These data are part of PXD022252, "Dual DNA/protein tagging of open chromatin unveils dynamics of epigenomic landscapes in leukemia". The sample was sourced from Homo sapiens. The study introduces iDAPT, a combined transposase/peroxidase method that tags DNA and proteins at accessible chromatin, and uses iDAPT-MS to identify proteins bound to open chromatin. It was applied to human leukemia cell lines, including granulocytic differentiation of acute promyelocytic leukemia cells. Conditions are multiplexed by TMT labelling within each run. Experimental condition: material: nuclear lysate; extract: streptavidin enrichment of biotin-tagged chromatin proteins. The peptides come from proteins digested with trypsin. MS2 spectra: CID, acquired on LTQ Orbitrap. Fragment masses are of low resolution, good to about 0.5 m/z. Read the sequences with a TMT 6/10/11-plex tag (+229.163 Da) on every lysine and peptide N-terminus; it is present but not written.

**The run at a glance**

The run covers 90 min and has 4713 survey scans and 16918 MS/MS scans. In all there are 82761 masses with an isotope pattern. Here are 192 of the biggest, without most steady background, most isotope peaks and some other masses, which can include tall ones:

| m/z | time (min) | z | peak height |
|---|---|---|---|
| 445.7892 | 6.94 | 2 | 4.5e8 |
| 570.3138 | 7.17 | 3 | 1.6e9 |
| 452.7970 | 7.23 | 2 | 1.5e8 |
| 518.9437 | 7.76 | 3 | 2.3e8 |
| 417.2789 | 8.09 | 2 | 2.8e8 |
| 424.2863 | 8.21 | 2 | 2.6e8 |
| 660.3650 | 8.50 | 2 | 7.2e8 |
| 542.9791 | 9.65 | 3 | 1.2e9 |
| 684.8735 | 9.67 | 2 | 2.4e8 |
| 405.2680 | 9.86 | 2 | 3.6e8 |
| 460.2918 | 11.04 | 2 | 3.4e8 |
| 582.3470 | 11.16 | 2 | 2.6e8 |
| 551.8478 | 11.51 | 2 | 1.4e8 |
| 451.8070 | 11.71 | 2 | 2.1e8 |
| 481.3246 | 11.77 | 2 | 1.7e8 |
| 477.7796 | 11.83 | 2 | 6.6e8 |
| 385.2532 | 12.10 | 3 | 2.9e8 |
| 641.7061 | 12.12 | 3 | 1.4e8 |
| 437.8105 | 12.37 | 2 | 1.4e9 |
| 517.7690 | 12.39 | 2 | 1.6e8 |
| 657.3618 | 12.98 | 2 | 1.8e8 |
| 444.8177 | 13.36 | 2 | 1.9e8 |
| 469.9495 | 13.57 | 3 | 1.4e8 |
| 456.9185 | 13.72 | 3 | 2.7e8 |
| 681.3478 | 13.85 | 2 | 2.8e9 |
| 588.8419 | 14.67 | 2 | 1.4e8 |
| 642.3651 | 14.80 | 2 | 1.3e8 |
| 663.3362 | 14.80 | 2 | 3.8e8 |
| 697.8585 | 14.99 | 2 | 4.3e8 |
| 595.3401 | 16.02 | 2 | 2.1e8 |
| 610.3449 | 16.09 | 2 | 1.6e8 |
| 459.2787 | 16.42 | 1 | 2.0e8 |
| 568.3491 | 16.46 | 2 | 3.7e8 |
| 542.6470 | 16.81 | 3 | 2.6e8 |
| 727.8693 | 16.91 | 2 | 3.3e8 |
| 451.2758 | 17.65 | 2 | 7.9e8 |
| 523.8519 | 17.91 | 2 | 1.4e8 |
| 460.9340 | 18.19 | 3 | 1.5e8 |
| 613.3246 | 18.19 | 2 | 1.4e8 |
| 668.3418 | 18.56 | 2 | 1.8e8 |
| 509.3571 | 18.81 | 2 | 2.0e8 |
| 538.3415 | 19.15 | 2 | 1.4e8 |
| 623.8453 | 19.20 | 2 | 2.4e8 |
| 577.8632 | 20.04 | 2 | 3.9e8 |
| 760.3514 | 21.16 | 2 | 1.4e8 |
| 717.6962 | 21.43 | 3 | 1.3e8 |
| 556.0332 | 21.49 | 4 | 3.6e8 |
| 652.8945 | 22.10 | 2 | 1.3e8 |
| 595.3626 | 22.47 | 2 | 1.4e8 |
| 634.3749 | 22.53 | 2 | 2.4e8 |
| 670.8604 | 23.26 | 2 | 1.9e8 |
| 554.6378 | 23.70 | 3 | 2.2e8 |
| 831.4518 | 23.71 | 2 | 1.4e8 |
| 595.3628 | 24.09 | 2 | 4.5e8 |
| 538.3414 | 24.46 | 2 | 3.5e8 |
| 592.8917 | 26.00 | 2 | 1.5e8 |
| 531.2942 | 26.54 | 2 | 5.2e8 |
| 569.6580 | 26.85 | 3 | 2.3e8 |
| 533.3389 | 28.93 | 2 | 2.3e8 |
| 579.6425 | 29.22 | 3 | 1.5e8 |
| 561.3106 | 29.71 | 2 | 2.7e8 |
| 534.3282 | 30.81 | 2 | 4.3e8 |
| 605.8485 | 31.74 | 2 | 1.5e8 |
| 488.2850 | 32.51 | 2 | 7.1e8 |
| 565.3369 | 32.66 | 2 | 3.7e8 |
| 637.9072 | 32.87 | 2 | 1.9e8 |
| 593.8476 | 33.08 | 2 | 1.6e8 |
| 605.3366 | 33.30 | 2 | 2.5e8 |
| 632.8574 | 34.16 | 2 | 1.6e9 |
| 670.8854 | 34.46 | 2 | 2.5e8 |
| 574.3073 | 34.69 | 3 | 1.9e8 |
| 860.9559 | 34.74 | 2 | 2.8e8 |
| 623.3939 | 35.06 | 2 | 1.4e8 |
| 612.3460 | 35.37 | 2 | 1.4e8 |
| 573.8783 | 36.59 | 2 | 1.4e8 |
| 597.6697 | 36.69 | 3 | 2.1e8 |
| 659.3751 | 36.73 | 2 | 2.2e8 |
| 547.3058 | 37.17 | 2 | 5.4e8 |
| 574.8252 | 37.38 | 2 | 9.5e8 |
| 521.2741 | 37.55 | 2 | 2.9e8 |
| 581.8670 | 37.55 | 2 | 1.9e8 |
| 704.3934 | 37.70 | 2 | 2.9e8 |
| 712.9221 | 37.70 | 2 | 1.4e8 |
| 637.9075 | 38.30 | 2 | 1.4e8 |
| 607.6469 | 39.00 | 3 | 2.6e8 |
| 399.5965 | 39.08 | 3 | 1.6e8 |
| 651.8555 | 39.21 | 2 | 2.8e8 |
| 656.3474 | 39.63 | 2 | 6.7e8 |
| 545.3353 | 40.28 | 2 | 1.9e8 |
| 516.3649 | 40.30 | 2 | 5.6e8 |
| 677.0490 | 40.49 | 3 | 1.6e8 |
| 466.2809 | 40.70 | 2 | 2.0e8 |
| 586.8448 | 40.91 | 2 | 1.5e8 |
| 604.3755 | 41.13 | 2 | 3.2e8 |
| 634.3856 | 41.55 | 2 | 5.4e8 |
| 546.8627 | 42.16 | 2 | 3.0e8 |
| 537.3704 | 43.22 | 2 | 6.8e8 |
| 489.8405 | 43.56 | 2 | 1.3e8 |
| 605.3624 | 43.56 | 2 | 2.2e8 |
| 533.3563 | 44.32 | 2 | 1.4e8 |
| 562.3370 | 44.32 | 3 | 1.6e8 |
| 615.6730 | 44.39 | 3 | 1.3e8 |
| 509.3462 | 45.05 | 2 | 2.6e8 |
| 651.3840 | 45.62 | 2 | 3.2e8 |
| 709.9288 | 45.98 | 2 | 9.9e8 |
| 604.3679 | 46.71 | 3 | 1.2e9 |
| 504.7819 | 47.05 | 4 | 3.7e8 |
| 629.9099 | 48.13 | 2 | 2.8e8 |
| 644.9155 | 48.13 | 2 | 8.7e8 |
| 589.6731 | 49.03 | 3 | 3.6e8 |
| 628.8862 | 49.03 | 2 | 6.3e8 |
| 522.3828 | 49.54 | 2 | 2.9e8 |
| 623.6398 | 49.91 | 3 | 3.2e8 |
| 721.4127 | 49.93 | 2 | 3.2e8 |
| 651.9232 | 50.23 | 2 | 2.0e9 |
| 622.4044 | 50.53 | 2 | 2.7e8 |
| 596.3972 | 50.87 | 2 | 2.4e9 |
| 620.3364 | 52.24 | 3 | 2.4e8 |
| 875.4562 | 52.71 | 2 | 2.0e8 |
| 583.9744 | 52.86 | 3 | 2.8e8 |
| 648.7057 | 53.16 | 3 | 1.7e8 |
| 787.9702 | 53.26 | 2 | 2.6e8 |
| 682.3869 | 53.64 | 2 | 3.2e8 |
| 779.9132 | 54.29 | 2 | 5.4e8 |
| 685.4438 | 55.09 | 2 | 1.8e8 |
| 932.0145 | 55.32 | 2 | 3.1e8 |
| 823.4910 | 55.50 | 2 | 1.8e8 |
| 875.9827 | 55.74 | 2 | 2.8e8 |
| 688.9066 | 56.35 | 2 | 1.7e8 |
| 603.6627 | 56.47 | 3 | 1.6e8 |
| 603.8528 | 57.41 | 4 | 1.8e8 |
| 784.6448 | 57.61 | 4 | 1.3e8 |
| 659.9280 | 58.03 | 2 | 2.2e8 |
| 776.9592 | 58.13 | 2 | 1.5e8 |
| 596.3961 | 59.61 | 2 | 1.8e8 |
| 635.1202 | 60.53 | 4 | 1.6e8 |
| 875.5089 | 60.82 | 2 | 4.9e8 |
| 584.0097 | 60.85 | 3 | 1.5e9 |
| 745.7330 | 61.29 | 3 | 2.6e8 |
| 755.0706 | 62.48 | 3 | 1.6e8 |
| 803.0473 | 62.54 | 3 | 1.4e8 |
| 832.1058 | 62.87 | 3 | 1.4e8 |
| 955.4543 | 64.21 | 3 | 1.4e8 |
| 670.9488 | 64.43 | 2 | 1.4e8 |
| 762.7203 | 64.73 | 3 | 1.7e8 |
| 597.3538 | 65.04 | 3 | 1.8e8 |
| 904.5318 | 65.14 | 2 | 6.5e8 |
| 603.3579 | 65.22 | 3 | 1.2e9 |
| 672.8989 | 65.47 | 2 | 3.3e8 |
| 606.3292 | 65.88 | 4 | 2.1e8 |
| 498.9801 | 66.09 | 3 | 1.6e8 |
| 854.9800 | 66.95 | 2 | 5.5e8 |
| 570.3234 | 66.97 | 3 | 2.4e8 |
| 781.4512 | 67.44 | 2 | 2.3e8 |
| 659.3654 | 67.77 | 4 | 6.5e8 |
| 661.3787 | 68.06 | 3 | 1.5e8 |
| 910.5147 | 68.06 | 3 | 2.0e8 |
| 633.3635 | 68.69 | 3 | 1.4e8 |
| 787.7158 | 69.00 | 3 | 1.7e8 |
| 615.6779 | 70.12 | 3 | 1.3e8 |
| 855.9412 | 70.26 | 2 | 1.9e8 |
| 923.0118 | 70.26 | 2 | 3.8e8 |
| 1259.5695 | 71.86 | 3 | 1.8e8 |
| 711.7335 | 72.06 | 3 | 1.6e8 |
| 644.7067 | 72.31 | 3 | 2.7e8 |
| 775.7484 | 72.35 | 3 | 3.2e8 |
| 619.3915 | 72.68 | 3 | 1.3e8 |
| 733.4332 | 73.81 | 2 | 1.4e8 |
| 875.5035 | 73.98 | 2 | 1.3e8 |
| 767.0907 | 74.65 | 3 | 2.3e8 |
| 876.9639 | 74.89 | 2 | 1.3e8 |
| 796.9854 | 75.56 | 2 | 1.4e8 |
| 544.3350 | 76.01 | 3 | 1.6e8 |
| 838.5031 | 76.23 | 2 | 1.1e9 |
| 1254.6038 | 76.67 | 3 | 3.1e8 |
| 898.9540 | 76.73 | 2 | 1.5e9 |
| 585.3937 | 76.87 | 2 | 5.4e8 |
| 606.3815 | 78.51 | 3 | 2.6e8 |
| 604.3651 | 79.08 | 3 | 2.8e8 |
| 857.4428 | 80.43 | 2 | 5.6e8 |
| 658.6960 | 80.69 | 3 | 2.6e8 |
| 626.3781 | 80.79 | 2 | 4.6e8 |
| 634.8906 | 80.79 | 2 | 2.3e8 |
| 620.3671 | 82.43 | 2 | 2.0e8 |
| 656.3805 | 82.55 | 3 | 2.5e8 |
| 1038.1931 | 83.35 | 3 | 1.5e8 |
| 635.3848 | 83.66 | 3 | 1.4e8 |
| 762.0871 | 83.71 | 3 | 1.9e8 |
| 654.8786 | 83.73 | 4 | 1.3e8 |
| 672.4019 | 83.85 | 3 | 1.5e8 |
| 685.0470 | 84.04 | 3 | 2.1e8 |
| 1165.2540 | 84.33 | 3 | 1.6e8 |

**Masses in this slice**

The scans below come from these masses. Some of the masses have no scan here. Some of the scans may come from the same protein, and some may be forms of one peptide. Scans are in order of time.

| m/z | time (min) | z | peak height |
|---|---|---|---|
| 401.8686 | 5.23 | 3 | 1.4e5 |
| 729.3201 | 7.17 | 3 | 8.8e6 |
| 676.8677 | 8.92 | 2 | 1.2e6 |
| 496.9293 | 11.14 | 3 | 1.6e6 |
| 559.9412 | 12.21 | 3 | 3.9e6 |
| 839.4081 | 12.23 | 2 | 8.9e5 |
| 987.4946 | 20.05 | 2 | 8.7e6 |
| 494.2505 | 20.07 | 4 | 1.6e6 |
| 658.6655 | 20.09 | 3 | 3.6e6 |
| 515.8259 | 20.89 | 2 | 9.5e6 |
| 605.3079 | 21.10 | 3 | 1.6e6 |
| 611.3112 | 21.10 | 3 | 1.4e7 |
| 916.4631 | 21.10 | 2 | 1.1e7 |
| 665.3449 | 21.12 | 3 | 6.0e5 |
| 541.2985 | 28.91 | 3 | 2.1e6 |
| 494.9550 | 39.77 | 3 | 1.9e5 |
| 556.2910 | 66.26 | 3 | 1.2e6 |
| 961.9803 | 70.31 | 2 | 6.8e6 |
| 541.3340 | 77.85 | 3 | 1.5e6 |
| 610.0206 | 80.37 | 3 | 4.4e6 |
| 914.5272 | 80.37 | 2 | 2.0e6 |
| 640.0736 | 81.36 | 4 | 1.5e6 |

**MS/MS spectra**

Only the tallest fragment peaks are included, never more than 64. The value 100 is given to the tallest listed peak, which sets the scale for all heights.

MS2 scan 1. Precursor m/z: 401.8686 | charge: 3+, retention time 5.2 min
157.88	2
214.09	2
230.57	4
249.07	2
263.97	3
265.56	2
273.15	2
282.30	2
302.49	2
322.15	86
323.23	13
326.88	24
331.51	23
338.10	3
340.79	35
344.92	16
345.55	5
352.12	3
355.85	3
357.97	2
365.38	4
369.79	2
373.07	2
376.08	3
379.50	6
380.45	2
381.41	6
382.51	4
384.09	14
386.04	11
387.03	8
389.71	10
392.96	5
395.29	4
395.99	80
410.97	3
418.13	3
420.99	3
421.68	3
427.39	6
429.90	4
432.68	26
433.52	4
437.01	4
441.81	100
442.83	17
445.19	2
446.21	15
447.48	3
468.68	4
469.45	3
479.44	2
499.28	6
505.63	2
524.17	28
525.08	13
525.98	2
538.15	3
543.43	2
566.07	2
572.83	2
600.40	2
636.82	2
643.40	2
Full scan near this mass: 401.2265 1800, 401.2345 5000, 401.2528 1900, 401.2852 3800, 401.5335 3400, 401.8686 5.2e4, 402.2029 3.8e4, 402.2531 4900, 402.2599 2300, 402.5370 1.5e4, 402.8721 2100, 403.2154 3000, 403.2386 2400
Assigned peaks:
  322.15 y2
  524.17 y4
  446.21 b2
  340.79 b4^2
  384.09 b5^2
  441.81 b6^2
  432.68 b6-H2O^2
  331.51 y5^2 or b4-H2O^2
  395.99 parent-H2O^3
  525.08 y4 iso1
Candidate: DTPHSDFR, 95%

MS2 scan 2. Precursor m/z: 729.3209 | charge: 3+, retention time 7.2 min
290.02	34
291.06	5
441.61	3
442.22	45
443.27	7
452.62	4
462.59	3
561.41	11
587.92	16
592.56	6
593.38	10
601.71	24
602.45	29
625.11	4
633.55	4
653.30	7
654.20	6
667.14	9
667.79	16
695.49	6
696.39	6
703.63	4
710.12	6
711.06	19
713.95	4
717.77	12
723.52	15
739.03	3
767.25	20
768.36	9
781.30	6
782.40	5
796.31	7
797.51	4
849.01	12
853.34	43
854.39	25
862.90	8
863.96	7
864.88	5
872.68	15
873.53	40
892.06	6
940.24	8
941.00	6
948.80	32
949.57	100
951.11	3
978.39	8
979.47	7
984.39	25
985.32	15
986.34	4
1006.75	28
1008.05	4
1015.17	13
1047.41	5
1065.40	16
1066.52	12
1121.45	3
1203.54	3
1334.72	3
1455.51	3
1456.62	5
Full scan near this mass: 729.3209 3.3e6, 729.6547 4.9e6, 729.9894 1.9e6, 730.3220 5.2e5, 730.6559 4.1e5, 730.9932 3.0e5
Assigned peaks:
  290.02 y2
  625.11 y5
  796.31 y7
  853.34 y8
  984.39 y9
  1121.45 y10
  561.41 y10^2
  441.61 y13^3
  872.68 y19^2
  442.22 b2
  653.30 b5
  978.39 b10
  1065.40 b11
  601.71 b12^2
  667.79 b13^2
  781.30 b16^2
  862.90 b17^2
  948.80 b19^2
  1006.75 b20^2
  1047.41 b11-H2O
  767.25 b7 or y16^2
  723.52 parent-H2O^3
  443.27 b2 iso1
  797.51 y7 iso1
  854.39 y8 iso1
  985.32 y9 iso1
  1066.52 b11 iso1
Candidate: PDGPGGGPGGSHMGGNYGDDR, 99%

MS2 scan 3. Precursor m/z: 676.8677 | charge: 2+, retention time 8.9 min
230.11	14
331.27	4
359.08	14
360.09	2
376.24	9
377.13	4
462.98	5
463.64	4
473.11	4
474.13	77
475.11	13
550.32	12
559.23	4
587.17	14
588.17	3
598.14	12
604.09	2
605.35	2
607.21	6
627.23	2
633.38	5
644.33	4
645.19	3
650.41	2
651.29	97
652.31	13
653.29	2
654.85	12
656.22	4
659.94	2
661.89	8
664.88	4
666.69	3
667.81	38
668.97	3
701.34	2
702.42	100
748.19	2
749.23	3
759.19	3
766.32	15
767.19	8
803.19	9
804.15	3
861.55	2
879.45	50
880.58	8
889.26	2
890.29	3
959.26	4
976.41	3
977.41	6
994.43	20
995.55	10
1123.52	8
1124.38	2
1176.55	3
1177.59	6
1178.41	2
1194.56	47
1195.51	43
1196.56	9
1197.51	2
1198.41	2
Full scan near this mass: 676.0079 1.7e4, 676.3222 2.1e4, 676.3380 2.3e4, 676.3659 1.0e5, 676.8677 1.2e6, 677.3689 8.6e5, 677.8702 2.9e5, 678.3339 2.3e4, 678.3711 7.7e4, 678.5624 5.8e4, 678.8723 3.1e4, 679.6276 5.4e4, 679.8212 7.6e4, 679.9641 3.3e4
Assigned peaks:
  376.24 y1
  550.32 y3
  651.29 y4
  766.32 y5
  879.45 y6
  994.43 y7
  359.08 b1
  474.13 b2
  587.17 b3
  702.42 b4
  803.19 b5
  890.29 b6
  633.38 y4-H2O
  749.23 y5-NH3
  976.41 y7-H2O
  331.27 a1
  559.23 a3
  667.81 parent-H2O^2
  360.09 b1 iso1
  475.11 b2 iso1
  588.17 b3 iso1
  652.31 y4 iso1
  767.19 y5 iso1
  804.15 b5 iso1
  880.58 y6 iso1
  995.55 y7 iso1
Candidate: EDIDTSSK, 99%

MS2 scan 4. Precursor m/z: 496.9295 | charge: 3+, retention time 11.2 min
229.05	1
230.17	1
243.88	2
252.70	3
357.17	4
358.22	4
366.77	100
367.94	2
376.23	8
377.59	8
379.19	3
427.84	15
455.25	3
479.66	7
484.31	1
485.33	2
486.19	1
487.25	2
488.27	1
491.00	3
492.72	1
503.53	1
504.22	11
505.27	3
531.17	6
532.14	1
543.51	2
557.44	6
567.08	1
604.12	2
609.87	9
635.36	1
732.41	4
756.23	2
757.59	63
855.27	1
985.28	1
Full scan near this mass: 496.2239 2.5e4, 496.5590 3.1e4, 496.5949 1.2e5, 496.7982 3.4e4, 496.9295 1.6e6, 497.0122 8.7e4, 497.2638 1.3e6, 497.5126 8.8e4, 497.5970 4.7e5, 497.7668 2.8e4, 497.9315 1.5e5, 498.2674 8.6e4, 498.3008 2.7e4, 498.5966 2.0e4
Assigned peaks:
  376.23 y1
  504.22 y2
  252.70 y2^2
  732.41 y4
  366.77 y4^2
  479.66 y6^2
  531.17 b3
  757.59 b5
  379.19 b5^2
  427.84 b6^2
  557.44 b8^2
  491.00 parent-H2O^3
  505.27 y2 iso1
  532.14 b3 iso1
Candidate: DGEPEPMQK, 99%

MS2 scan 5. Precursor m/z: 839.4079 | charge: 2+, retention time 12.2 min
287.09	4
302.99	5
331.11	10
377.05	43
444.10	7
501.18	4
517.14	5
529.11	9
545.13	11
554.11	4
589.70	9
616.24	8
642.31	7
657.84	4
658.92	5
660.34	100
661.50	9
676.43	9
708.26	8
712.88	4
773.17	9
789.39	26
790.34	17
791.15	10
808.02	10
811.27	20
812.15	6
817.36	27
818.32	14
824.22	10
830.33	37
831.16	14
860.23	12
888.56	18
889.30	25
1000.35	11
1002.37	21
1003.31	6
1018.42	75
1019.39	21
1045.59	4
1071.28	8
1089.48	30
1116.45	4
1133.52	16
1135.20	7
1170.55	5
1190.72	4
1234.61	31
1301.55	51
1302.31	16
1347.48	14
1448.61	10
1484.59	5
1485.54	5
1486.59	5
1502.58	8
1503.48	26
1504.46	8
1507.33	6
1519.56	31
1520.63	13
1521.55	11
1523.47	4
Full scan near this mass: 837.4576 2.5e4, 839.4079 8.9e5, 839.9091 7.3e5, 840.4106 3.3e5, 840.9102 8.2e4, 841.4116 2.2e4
Assigned peaks:
  377.05 y3
  676.43 y6
  889.30 y8
  1018.42 y9
  1133.52 y10
  1234.61 y11
  1347.48 y12
  331.11 b1
  444.10 b2
  545.13 b3
  660.34 b4
  789.39 b5
  888.56 b6
  1002.37 b7
  1089.48 b8
  1301.55 b10
  1503.48 b12
  773.17 y7-NH3
  1000.35 y9-H2O
  1116.45 y10-NH3
  642.31 b4-H2O
  1485.54 b12-H2O
  302.99 a1
  517.14 a3
  830.33 parent-H2O^2
  661.50 b4 iso1
  1003.31 b7 iso1
  1019.39 y9 iso1
  1504.46 b12 iso1
Candidate: TLTDEVNSPDSDR, 99%

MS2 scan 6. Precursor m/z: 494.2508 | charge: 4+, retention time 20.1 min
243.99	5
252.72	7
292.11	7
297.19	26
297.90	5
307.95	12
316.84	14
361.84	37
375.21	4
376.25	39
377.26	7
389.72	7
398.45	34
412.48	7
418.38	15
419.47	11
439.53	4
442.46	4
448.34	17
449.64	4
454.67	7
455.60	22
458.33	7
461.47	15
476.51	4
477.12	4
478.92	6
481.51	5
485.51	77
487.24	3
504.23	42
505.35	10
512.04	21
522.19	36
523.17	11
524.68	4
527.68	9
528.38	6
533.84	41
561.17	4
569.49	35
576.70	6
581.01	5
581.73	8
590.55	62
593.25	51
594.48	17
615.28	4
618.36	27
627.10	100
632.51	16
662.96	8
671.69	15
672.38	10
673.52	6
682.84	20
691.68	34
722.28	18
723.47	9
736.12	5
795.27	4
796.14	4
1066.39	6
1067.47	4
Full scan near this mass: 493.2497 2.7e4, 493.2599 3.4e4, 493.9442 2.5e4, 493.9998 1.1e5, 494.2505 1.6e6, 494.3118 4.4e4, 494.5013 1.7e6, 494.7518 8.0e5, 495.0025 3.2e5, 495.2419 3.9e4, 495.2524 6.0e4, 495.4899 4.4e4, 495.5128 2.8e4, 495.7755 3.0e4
Assigned peaks:
  376.25 y1
  504.23 y2
  632.51 y3
  316.84 y3^2
  795.27 y4
  398.45 y4^2
  454.67 y5^2
  512.04 y6^2
  569.49 y7^2
  627.10 y8^2
  691.68 y9^2
  522.19 b2
  593.25 b3
  297.19 b3^2
  722.28 b4
  361.84 b4^2
  1066.39 b7
  533.84 b7^2
  590.55 b8^2
  671.69 b9^2
  487.24 y2-NH3
  615.28 y3-NH3
  524.68 b7-H2O^2
  581.73 b8-H2O^2 or b8-NH3^2
  682.84 y9-NH3^2 or y9-H2O^2
  377.26 y1 iso1
  505.35 y2 iso1
  523.17 b2 iso1
  723.47 b4 iso1
  1067.47 b7 iso1
Candidate: EYAEDDNIYQQK, 99%

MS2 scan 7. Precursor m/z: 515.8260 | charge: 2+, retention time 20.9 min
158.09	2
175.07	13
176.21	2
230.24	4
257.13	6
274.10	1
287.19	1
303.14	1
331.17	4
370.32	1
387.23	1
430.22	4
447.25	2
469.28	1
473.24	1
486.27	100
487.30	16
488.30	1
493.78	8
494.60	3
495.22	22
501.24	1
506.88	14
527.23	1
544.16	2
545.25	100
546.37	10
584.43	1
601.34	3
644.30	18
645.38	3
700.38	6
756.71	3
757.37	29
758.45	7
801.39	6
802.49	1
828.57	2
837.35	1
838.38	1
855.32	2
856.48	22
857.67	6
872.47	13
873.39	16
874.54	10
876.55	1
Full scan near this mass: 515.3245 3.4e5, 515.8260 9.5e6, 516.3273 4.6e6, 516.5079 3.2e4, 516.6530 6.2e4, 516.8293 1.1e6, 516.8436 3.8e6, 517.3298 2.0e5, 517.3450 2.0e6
Assigned peaks:
  175.07 y1
  274.10 y2
  387.23 y3
  486.27 y4
  601.34 y5
  700.38 y6
  331.17 b1
  430.22 b2
  545.25 b3
  644.30 b4
  757.37 b5
  856.48 b6
  158.09 y1-NH3
  257.13 y2-NH3
  506.88 parent-H2O^2
  487.30 y4 iso1
  546.37 b3 iso1
  645.38 b4 iso1
  758.45 b5 iso1
  857.67 b6 iso1
Candidate: TVDVIVR, 99%

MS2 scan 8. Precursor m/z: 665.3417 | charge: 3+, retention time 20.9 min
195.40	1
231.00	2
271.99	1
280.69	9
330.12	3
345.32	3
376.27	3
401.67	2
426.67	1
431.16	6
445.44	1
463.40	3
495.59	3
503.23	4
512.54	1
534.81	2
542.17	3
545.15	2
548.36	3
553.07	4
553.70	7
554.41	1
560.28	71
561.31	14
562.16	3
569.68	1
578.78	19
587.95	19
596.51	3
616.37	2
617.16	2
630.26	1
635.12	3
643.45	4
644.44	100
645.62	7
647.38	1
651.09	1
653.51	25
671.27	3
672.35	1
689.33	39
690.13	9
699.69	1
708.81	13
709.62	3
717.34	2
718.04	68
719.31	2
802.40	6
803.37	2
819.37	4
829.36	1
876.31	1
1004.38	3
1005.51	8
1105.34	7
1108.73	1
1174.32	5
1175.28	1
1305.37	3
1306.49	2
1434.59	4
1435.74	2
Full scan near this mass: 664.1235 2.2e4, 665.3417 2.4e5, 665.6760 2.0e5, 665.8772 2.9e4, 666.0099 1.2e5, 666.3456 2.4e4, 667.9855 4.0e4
Assigned peaks:
  376.27 y1
  560.28 y3
  280.69 y3^2
  689.33 y4
  345.32 y4^2
  802.40 y5
  495.59 y7^2
  819.37 b5
  876.31 b6
  1004.38 b7
  1105.34 b8
  553.70 b8^2
  653.51 b10^2
  1434.59 b11
  718.04 b11^2
  671.27 y4-H2O
  587.95 b9-H2O^2
  644.44 b10-H2O^2
  708.81 b11-H2O^2
  561.31 y3 iso1
  672.35 y4-H2O iso1
  803.37 y5 iso1
  1435.74 b11 iso1
Candidate: MEEEAGQTSIEPSK, 99%

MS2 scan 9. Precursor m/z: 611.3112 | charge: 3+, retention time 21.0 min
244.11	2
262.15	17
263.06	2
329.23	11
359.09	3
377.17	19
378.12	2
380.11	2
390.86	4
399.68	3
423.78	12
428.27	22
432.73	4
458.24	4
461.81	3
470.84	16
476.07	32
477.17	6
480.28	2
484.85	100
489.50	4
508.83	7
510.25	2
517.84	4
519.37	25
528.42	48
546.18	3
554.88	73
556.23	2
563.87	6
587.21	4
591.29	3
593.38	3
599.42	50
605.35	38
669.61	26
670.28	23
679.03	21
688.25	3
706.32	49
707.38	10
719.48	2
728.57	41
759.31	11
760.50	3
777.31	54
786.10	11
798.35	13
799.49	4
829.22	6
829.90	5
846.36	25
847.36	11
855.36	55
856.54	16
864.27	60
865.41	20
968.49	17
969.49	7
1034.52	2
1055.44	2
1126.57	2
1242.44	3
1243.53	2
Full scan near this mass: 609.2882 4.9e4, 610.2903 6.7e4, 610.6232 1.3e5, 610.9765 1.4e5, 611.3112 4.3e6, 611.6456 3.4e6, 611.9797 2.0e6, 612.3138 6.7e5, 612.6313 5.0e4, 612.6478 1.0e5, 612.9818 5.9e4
Assigned peaks:
  262.15 y2
  377.17 y3
  476.07 y4
  706.32 y6
  777.31 y7
  864.27 y8
  432.73 y8^2
  489.50 y9^2
  1034.52 y10
  517.84 y10^2
  329.23 b1
  798.35 b6
  855.36 b7
  428.27 b7^2
  968.49 b8
  484.85 b8^2
  1055.44 b9
  528.42 b9^2
  1126.57 b10
  563.87 b10^2
  679.03 b12^2
  728.57 b13^2
  786.10 b14^2
  359.09 y3-H2O
  458.24 y4-H2O
  587.21 y5-H2O
  688.25 y6-H2O
  759.31 y7-H2O
  846.36 y8-H2O
  423.78 y8-H2O^2
  480.28 y9-H2O^2
  508.83 y10-H2O^2
  519.37 b9-H2O^2
  554.88 b10-H2O^2
  670.28 b12-H2O^2 or b12-NH3^2
  378.12 y3 iso1
  477.17 y4 iso1
  707.38 y6 iso1
  760.50 y7-H2O iso1
  799.49 b6 iso1
  847.36 y8-H2O iso1
  856.54 b7 iso1
  865.41 y8 iso1
  969.49 b8 iso1
Candidate: VPEGGEGISATEVDSR, 99%

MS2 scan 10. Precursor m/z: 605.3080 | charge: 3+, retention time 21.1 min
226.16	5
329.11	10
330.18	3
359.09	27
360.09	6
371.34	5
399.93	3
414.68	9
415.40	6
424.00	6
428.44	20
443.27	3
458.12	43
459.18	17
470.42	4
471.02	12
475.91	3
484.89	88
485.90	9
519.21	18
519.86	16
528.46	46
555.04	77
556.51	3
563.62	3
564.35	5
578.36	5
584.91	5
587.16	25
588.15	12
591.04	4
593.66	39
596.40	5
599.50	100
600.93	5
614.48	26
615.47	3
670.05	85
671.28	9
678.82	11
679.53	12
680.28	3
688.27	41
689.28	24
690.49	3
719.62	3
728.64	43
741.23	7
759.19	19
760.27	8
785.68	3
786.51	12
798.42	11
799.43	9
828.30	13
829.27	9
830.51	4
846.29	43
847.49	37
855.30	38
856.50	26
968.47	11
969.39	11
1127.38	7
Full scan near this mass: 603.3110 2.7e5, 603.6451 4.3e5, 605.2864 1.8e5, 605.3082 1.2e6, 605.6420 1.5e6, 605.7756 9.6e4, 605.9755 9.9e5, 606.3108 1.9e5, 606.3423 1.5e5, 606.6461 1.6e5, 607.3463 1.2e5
Compared with scan 9, this peptide measures about 18.01 Da lighter. The peaks in common include that scan's b1, b6, b7, b8, b8^2, b9^2, b12^2 and b13^2. Moved by the same mass: scan 9's y3 to 359.09, y4 to 458.12, y6 to 688.27, y7 to 759.19, y8 to 846.29.
Assigned peaks:
  359.09 y3
  458.12 y4
  587.16 y5
  688.27 y6
  759.19 y7
  846.29 y8
  329.11 b1
  798.42 b6
  855.30 b7
  968.47 b8
  484.89 b8^2
  528.46 b9^2
  614.48 b11^2
  678.82 b12^2
  728.64 b13^2
  741.23 y7-H2O
  828.30 y8-H2O
  414.68 y8-H2O^2
  1127.38 y11-H2O
  519.21 b9-H2O^2
  599.50 parent-H2O^3
  360.09 y3 iso1
  459.18 y4 iso1
  588.15 y5 iso1
  689.28 y6 iso1
  760.27 y7 iso1
Candidate: VPEGGEGISATEVDS(-h2o)R, 70%; or VPEGGEGISATEVD(-h2o)SR, 15%
Same sequence; the site is what is uncertain.

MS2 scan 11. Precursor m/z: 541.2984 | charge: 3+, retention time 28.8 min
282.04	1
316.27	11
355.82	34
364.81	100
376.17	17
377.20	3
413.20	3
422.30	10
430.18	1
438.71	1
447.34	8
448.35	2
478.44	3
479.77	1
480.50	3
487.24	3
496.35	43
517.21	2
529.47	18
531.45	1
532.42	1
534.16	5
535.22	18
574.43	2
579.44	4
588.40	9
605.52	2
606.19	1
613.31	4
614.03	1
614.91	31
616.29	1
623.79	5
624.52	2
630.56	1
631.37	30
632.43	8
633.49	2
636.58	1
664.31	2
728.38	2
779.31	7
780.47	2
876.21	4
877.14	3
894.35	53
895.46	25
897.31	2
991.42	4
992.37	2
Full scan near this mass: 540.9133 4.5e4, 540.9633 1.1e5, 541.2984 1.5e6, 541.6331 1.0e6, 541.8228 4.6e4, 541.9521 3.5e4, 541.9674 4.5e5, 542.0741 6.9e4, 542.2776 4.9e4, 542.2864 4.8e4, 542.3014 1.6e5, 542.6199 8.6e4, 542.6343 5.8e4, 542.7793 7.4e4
Assigned peaks:
  376.17 y1
  447.34 y2
  534.16 y3
  631.37 y4
  316.27 y4^2
  728.38 y5
  364.81 y5^2
  422.30 y6^2
  779.31 b5
  894.35 b6
  991.42 b7
  496.35 b7^2
  588.40 b9^2
  623.79 b10^2
  613.31 y4-H2O
  355.82 y5-H2O^2
  487.24 b7-H2O^2
  579.44 b9-H2O^2
  614.91 b10-H2O^2
  535.22 parent-H2O^3
  377.20 y1 iso1
  448.35 y2 iso1
  632.43 y4 iso1
  780.47 b5 iso1
  895.46 b6 iso1
  992.37 b7 iso1
Candidate: TVSFDDPPSAK, 99%

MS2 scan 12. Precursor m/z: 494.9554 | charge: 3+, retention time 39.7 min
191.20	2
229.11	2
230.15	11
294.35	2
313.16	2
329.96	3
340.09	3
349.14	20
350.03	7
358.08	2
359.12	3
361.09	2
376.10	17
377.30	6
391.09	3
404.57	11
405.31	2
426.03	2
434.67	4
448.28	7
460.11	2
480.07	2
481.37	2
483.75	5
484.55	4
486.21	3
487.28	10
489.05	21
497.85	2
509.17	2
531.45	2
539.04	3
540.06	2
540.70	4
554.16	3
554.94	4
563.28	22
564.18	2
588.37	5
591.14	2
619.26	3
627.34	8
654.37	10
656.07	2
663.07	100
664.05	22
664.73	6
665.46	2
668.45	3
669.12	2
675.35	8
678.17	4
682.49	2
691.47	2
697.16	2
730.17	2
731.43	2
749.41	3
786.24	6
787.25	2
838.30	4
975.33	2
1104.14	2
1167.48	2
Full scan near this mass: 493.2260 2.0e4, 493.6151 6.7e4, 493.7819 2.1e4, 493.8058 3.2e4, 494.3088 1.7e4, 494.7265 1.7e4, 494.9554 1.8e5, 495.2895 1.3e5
Assigned peaks:
  376.10 y1
  588.37 y3
  675.35 y4
  563.28 y8^2
  358.08 b1
  340.09 b4^2
  404.57 b5^2
  448.28 b6^2
  359.12 y1-NH3
Candidate: QEGLESVLK with a sodium ion in place of a proton (+21.982 Da) (unlocalised), 90%

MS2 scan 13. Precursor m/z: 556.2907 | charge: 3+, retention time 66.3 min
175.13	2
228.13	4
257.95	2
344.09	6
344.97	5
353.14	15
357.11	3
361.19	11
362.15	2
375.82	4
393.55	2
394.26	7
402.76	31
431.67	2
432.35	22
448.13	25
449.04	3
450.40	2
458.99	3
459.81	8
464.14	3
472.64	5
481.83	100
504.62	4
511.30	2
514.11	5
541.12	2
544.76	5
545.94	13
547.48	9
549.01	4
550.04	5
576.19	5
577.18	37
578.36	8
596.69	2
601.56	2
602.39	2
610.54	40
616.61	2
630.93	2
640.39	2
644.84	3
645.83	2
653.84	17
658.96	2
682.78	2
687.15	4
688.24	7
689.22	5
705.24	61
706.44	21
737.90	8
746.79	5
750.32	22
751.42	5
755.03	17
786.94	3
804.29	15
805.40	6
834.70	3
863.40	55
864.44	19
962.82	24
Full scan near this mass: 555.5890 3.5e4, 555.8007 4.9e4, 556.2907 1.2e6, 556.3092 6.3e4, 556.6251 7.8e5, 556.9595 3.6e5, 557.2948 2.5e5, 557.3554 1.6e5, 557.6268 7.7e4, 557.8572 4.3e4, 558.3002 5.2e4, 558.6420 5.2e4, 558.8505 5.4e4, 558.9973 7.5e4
Assigned peaks:
  175.13 y1
  361.19 y2
  448.13 y3
  577.18 y4
  705.24 y5
  353.14 y5^2
  804.29 y6
  402.76 y6^2
  750.32 b4
  863.40 b5
  432.35 b5^2
  481.83 b6^2
  545.94 b7^2
  610.54 b8^2
  653.84 b9^2
  746.79 b10^2
  688.24 y5-NH3
  362.15 y2 iso1
  449.04 y3 iso1
  578.36 y4 iso1
  751.42 b4 iso1
  805.40 y6 iso1
  864.44 b5 iso1
Candidate: YLDEIVQESWR, 99%

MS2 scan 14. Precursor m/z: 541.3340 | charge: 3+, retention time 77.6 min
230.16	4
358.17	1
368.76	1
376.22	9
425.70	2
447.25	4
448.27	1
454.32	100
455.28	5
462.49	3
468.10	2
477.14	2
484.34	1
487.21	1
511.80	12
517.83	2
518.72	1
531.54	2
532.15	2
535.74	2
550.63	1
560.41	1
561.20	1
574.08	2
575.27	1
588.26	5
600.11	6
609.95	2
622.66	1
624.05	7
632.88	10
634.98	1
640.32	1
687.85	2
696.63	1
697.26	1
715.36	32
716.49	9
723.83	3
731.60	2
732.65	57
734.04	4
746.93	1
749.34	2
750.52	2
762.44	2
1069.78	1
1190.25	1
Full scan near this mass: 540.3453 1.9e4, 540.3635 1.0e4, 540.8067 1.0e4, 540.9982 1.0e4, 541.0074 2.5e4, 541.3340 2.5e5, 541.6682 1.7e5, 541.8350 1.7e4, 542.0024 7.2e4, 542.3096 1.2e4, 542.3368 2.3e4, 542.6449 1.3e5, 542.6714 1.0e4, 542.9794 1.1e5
Assigned peaks:
  376.22 y1
  447.25 y2
  511.80 y7^2
  632.88 y9^2
  600.11 b3
  588.26 b8^2
  454.32 b2-NH3
  448.27 y2 iso1
  455.28 b2-NH3 iso1
Candidate: QLEDILVLAK plus a sodium ion in place of a proton (+21.982 Da), site not determined, 90%

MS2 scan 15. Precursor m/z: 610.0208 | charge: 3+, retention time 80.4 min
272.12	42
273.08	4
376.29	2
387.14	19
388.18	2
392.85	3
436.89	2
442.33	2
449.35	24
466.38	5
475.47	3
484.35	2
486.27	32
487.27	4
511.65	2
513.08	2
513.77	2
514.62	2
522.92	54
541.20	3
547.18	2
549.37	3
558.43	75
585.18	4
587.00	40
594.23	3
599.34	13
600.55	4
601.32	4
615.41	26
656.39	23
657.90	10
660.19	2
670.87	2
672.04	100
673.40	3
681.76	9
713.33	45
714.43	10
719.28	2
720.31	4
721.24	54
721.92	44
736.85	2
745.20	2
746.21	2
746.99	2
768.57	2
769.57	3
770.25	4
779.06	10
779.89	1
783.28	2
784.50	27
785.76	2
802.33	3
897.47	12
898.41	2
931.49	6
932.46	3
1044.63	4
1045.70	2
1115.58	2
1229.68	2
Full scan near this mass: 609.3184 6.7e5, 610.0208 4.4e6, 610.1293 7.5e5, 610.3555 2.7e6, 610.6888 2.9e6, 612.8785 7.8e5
Assigned peaks:
  272.12 y2
  387.14 y3
  486.27 y4
  599.34 y5
  713.33 y7
  931.49 y9
  466.38 y9^2
  897.47 b6
  449.35 b6^2
  558.43 b8^2
  1229.68 b10
  615.41 b10^2
  672.04 b11^2
  721.24 b12^2
  779.06 b13^2
  549.37 b8-H2O^2
  522.92 y10^2 or b7^2
  587.00 y11^2 or b9^2
  656.39 y6 or b4
  784.50 b5 or y8
  388.18 y3 iso1
  487.27 y4 iso1
  714.43 y7 iso1
  898.41 b6 iso1
  932.46 y9 iso1
Candidate: LLEAQLFAGGIVDPR, 99%

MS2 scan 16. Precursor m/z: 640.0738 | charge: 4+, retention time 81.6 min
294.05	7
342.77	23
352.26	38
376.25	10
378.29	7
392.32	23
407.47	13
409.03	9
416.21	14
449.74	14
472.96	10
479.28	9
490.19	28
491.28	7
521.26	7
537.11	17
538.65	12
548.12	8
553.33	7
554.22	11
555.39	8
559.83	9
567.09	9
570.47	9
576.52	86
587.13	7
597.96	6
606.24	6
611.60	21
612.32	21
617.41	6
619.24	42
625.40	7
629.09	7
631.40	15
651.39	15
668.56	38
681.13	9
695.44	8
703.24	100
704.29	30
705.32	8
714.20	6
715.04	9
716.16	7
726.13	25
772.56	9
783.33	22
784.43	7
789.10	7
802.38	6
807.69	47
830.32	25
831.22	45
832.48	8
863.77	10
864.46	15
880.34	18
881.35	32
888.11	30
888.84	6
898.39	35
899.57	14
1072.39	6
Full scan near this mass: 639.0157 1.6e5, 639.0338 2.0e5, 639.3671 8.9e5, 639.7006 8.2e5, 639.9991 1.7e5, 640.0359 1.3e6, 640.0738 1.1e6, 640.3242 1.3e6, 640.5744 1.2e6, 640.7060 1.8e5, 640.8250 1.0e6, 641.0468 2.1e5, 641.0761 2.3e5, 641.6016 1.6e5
Assigned peaks:
  606.24 y5
  703.24 y6
  352.26 y6^2
  831.22 y7
  416.21 y7^2
  554.22 y9^2
  830.32 y14^2
  888.11 y15^2
  490.19 b2
  587.13 b3
  783.33 b5
  898.39 b6
  726.13 b11^2
  807.69 b12^2
  863.77 b13^2
  880.34 b6-H2O
  668.56 b10^2 or y11^2
  491.28 b2 iso1
  704.29 y6 iso1
  784.43 b5 iso1
  899.57 b6 iso1
Candidate: EMPPVDPNILDYIQPSTQDR, 99%

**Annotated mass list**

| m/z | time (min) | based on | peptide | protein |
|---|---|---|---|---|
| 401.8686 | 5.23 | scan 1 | DTPHSDFR | RBM6 |
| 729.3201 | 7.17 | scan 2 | PDGPGGGPGGSHMGGNYGDDR | FUS |
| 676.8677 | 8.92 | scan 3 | EDIDTSSK | RBM6 |
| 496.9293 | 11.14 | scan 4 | DGEPEPMQK | RBBP5 |
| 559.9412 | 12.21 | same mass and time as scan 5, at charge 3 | TLTDEVNSPDSDR | SMARCC2 |
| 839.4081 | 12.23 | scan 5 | TLTDEVNSPDSDR | SMARCC2 |
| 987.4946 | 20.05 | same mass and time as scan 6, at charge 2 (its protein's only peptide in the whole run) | EYAEDDNIYQQK | OTUB1 (rests on one peptide) |
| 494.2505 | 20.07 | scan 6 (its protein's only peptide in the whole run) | EYAEDDNIYQQK | OTUB1 (rests on one peptide) |
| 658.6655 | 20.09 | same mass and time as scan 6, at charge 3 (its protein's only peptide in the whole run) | EYAEDDNIYQQK | OTUB1 (rests on one peptide) |
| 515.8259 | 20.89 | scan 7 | TVDVIVR | MACF1 |
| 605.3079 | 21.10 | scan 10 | VPEGGEGISATEVDS(-h2o)R (site uncertain) | MACF1 |
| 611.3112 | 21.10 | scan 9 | VPEGGEGISATEVDSR | MACF1 |
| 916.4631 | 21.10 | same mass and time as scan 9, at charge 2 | VPEGGEGISATEVDSR | MACF1 |
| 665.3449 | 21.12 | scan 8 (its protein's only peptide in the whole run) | MEEEAGQTSIEPSK | ZER1 (rests on one peptide) |
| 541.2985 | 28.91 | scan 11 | TVSFDDPPSAK | FUS (or a close relative) |
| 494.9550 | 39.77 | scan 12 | QEGLESVLK with a sodium ion in place of a proton (+21.982 Da); the site is not settled | JUP |
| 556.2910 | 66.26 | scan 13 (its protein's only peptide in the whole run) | YLDEIVQESWR | TGS1 (rests on one peptide) |
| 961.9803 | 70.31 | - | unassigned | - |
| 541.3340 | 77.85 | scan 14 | QLEDILVLAK plus a sodium ion in place of a proton (+21.982 Da), site not determined | MACF1 |
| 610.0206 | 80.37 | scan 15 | LLEAQLFAGGIVDPR | MACF1 |
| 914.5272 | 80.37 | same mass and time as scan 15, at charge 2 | LLEAQLFAGGIVDPR | MACF1 |
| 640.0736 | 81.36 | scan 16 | EMPPVDPNILDYIQPSTQDR | RBM6 |

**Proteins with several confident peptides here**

- Scans 1, 3 and 16: 3 peptides of RNA-binding protein 6 (RBM6, P78332). These scans cover residues 251-258, 284-303 and 1047-1054 of its 1123 residues.
- Scans 2 and 11: 2 peptides of RNA-binding protein FUS (FUS, P35637). These scans cover residues 338-348 and 452-472 of its 526 residues. 1 of the peptides could also come from a close relative.
- Scans 7, 9, 10, 14 and 15: 4 peptides of Microtubule-actin cross-linking factor 1, isoforms 1/2/3/4/5 (MACF1, Q9UPN3). These scans cover residues 300-315, 1158-1164, 1770-1784 and 5447-5456 of its 7388 residues.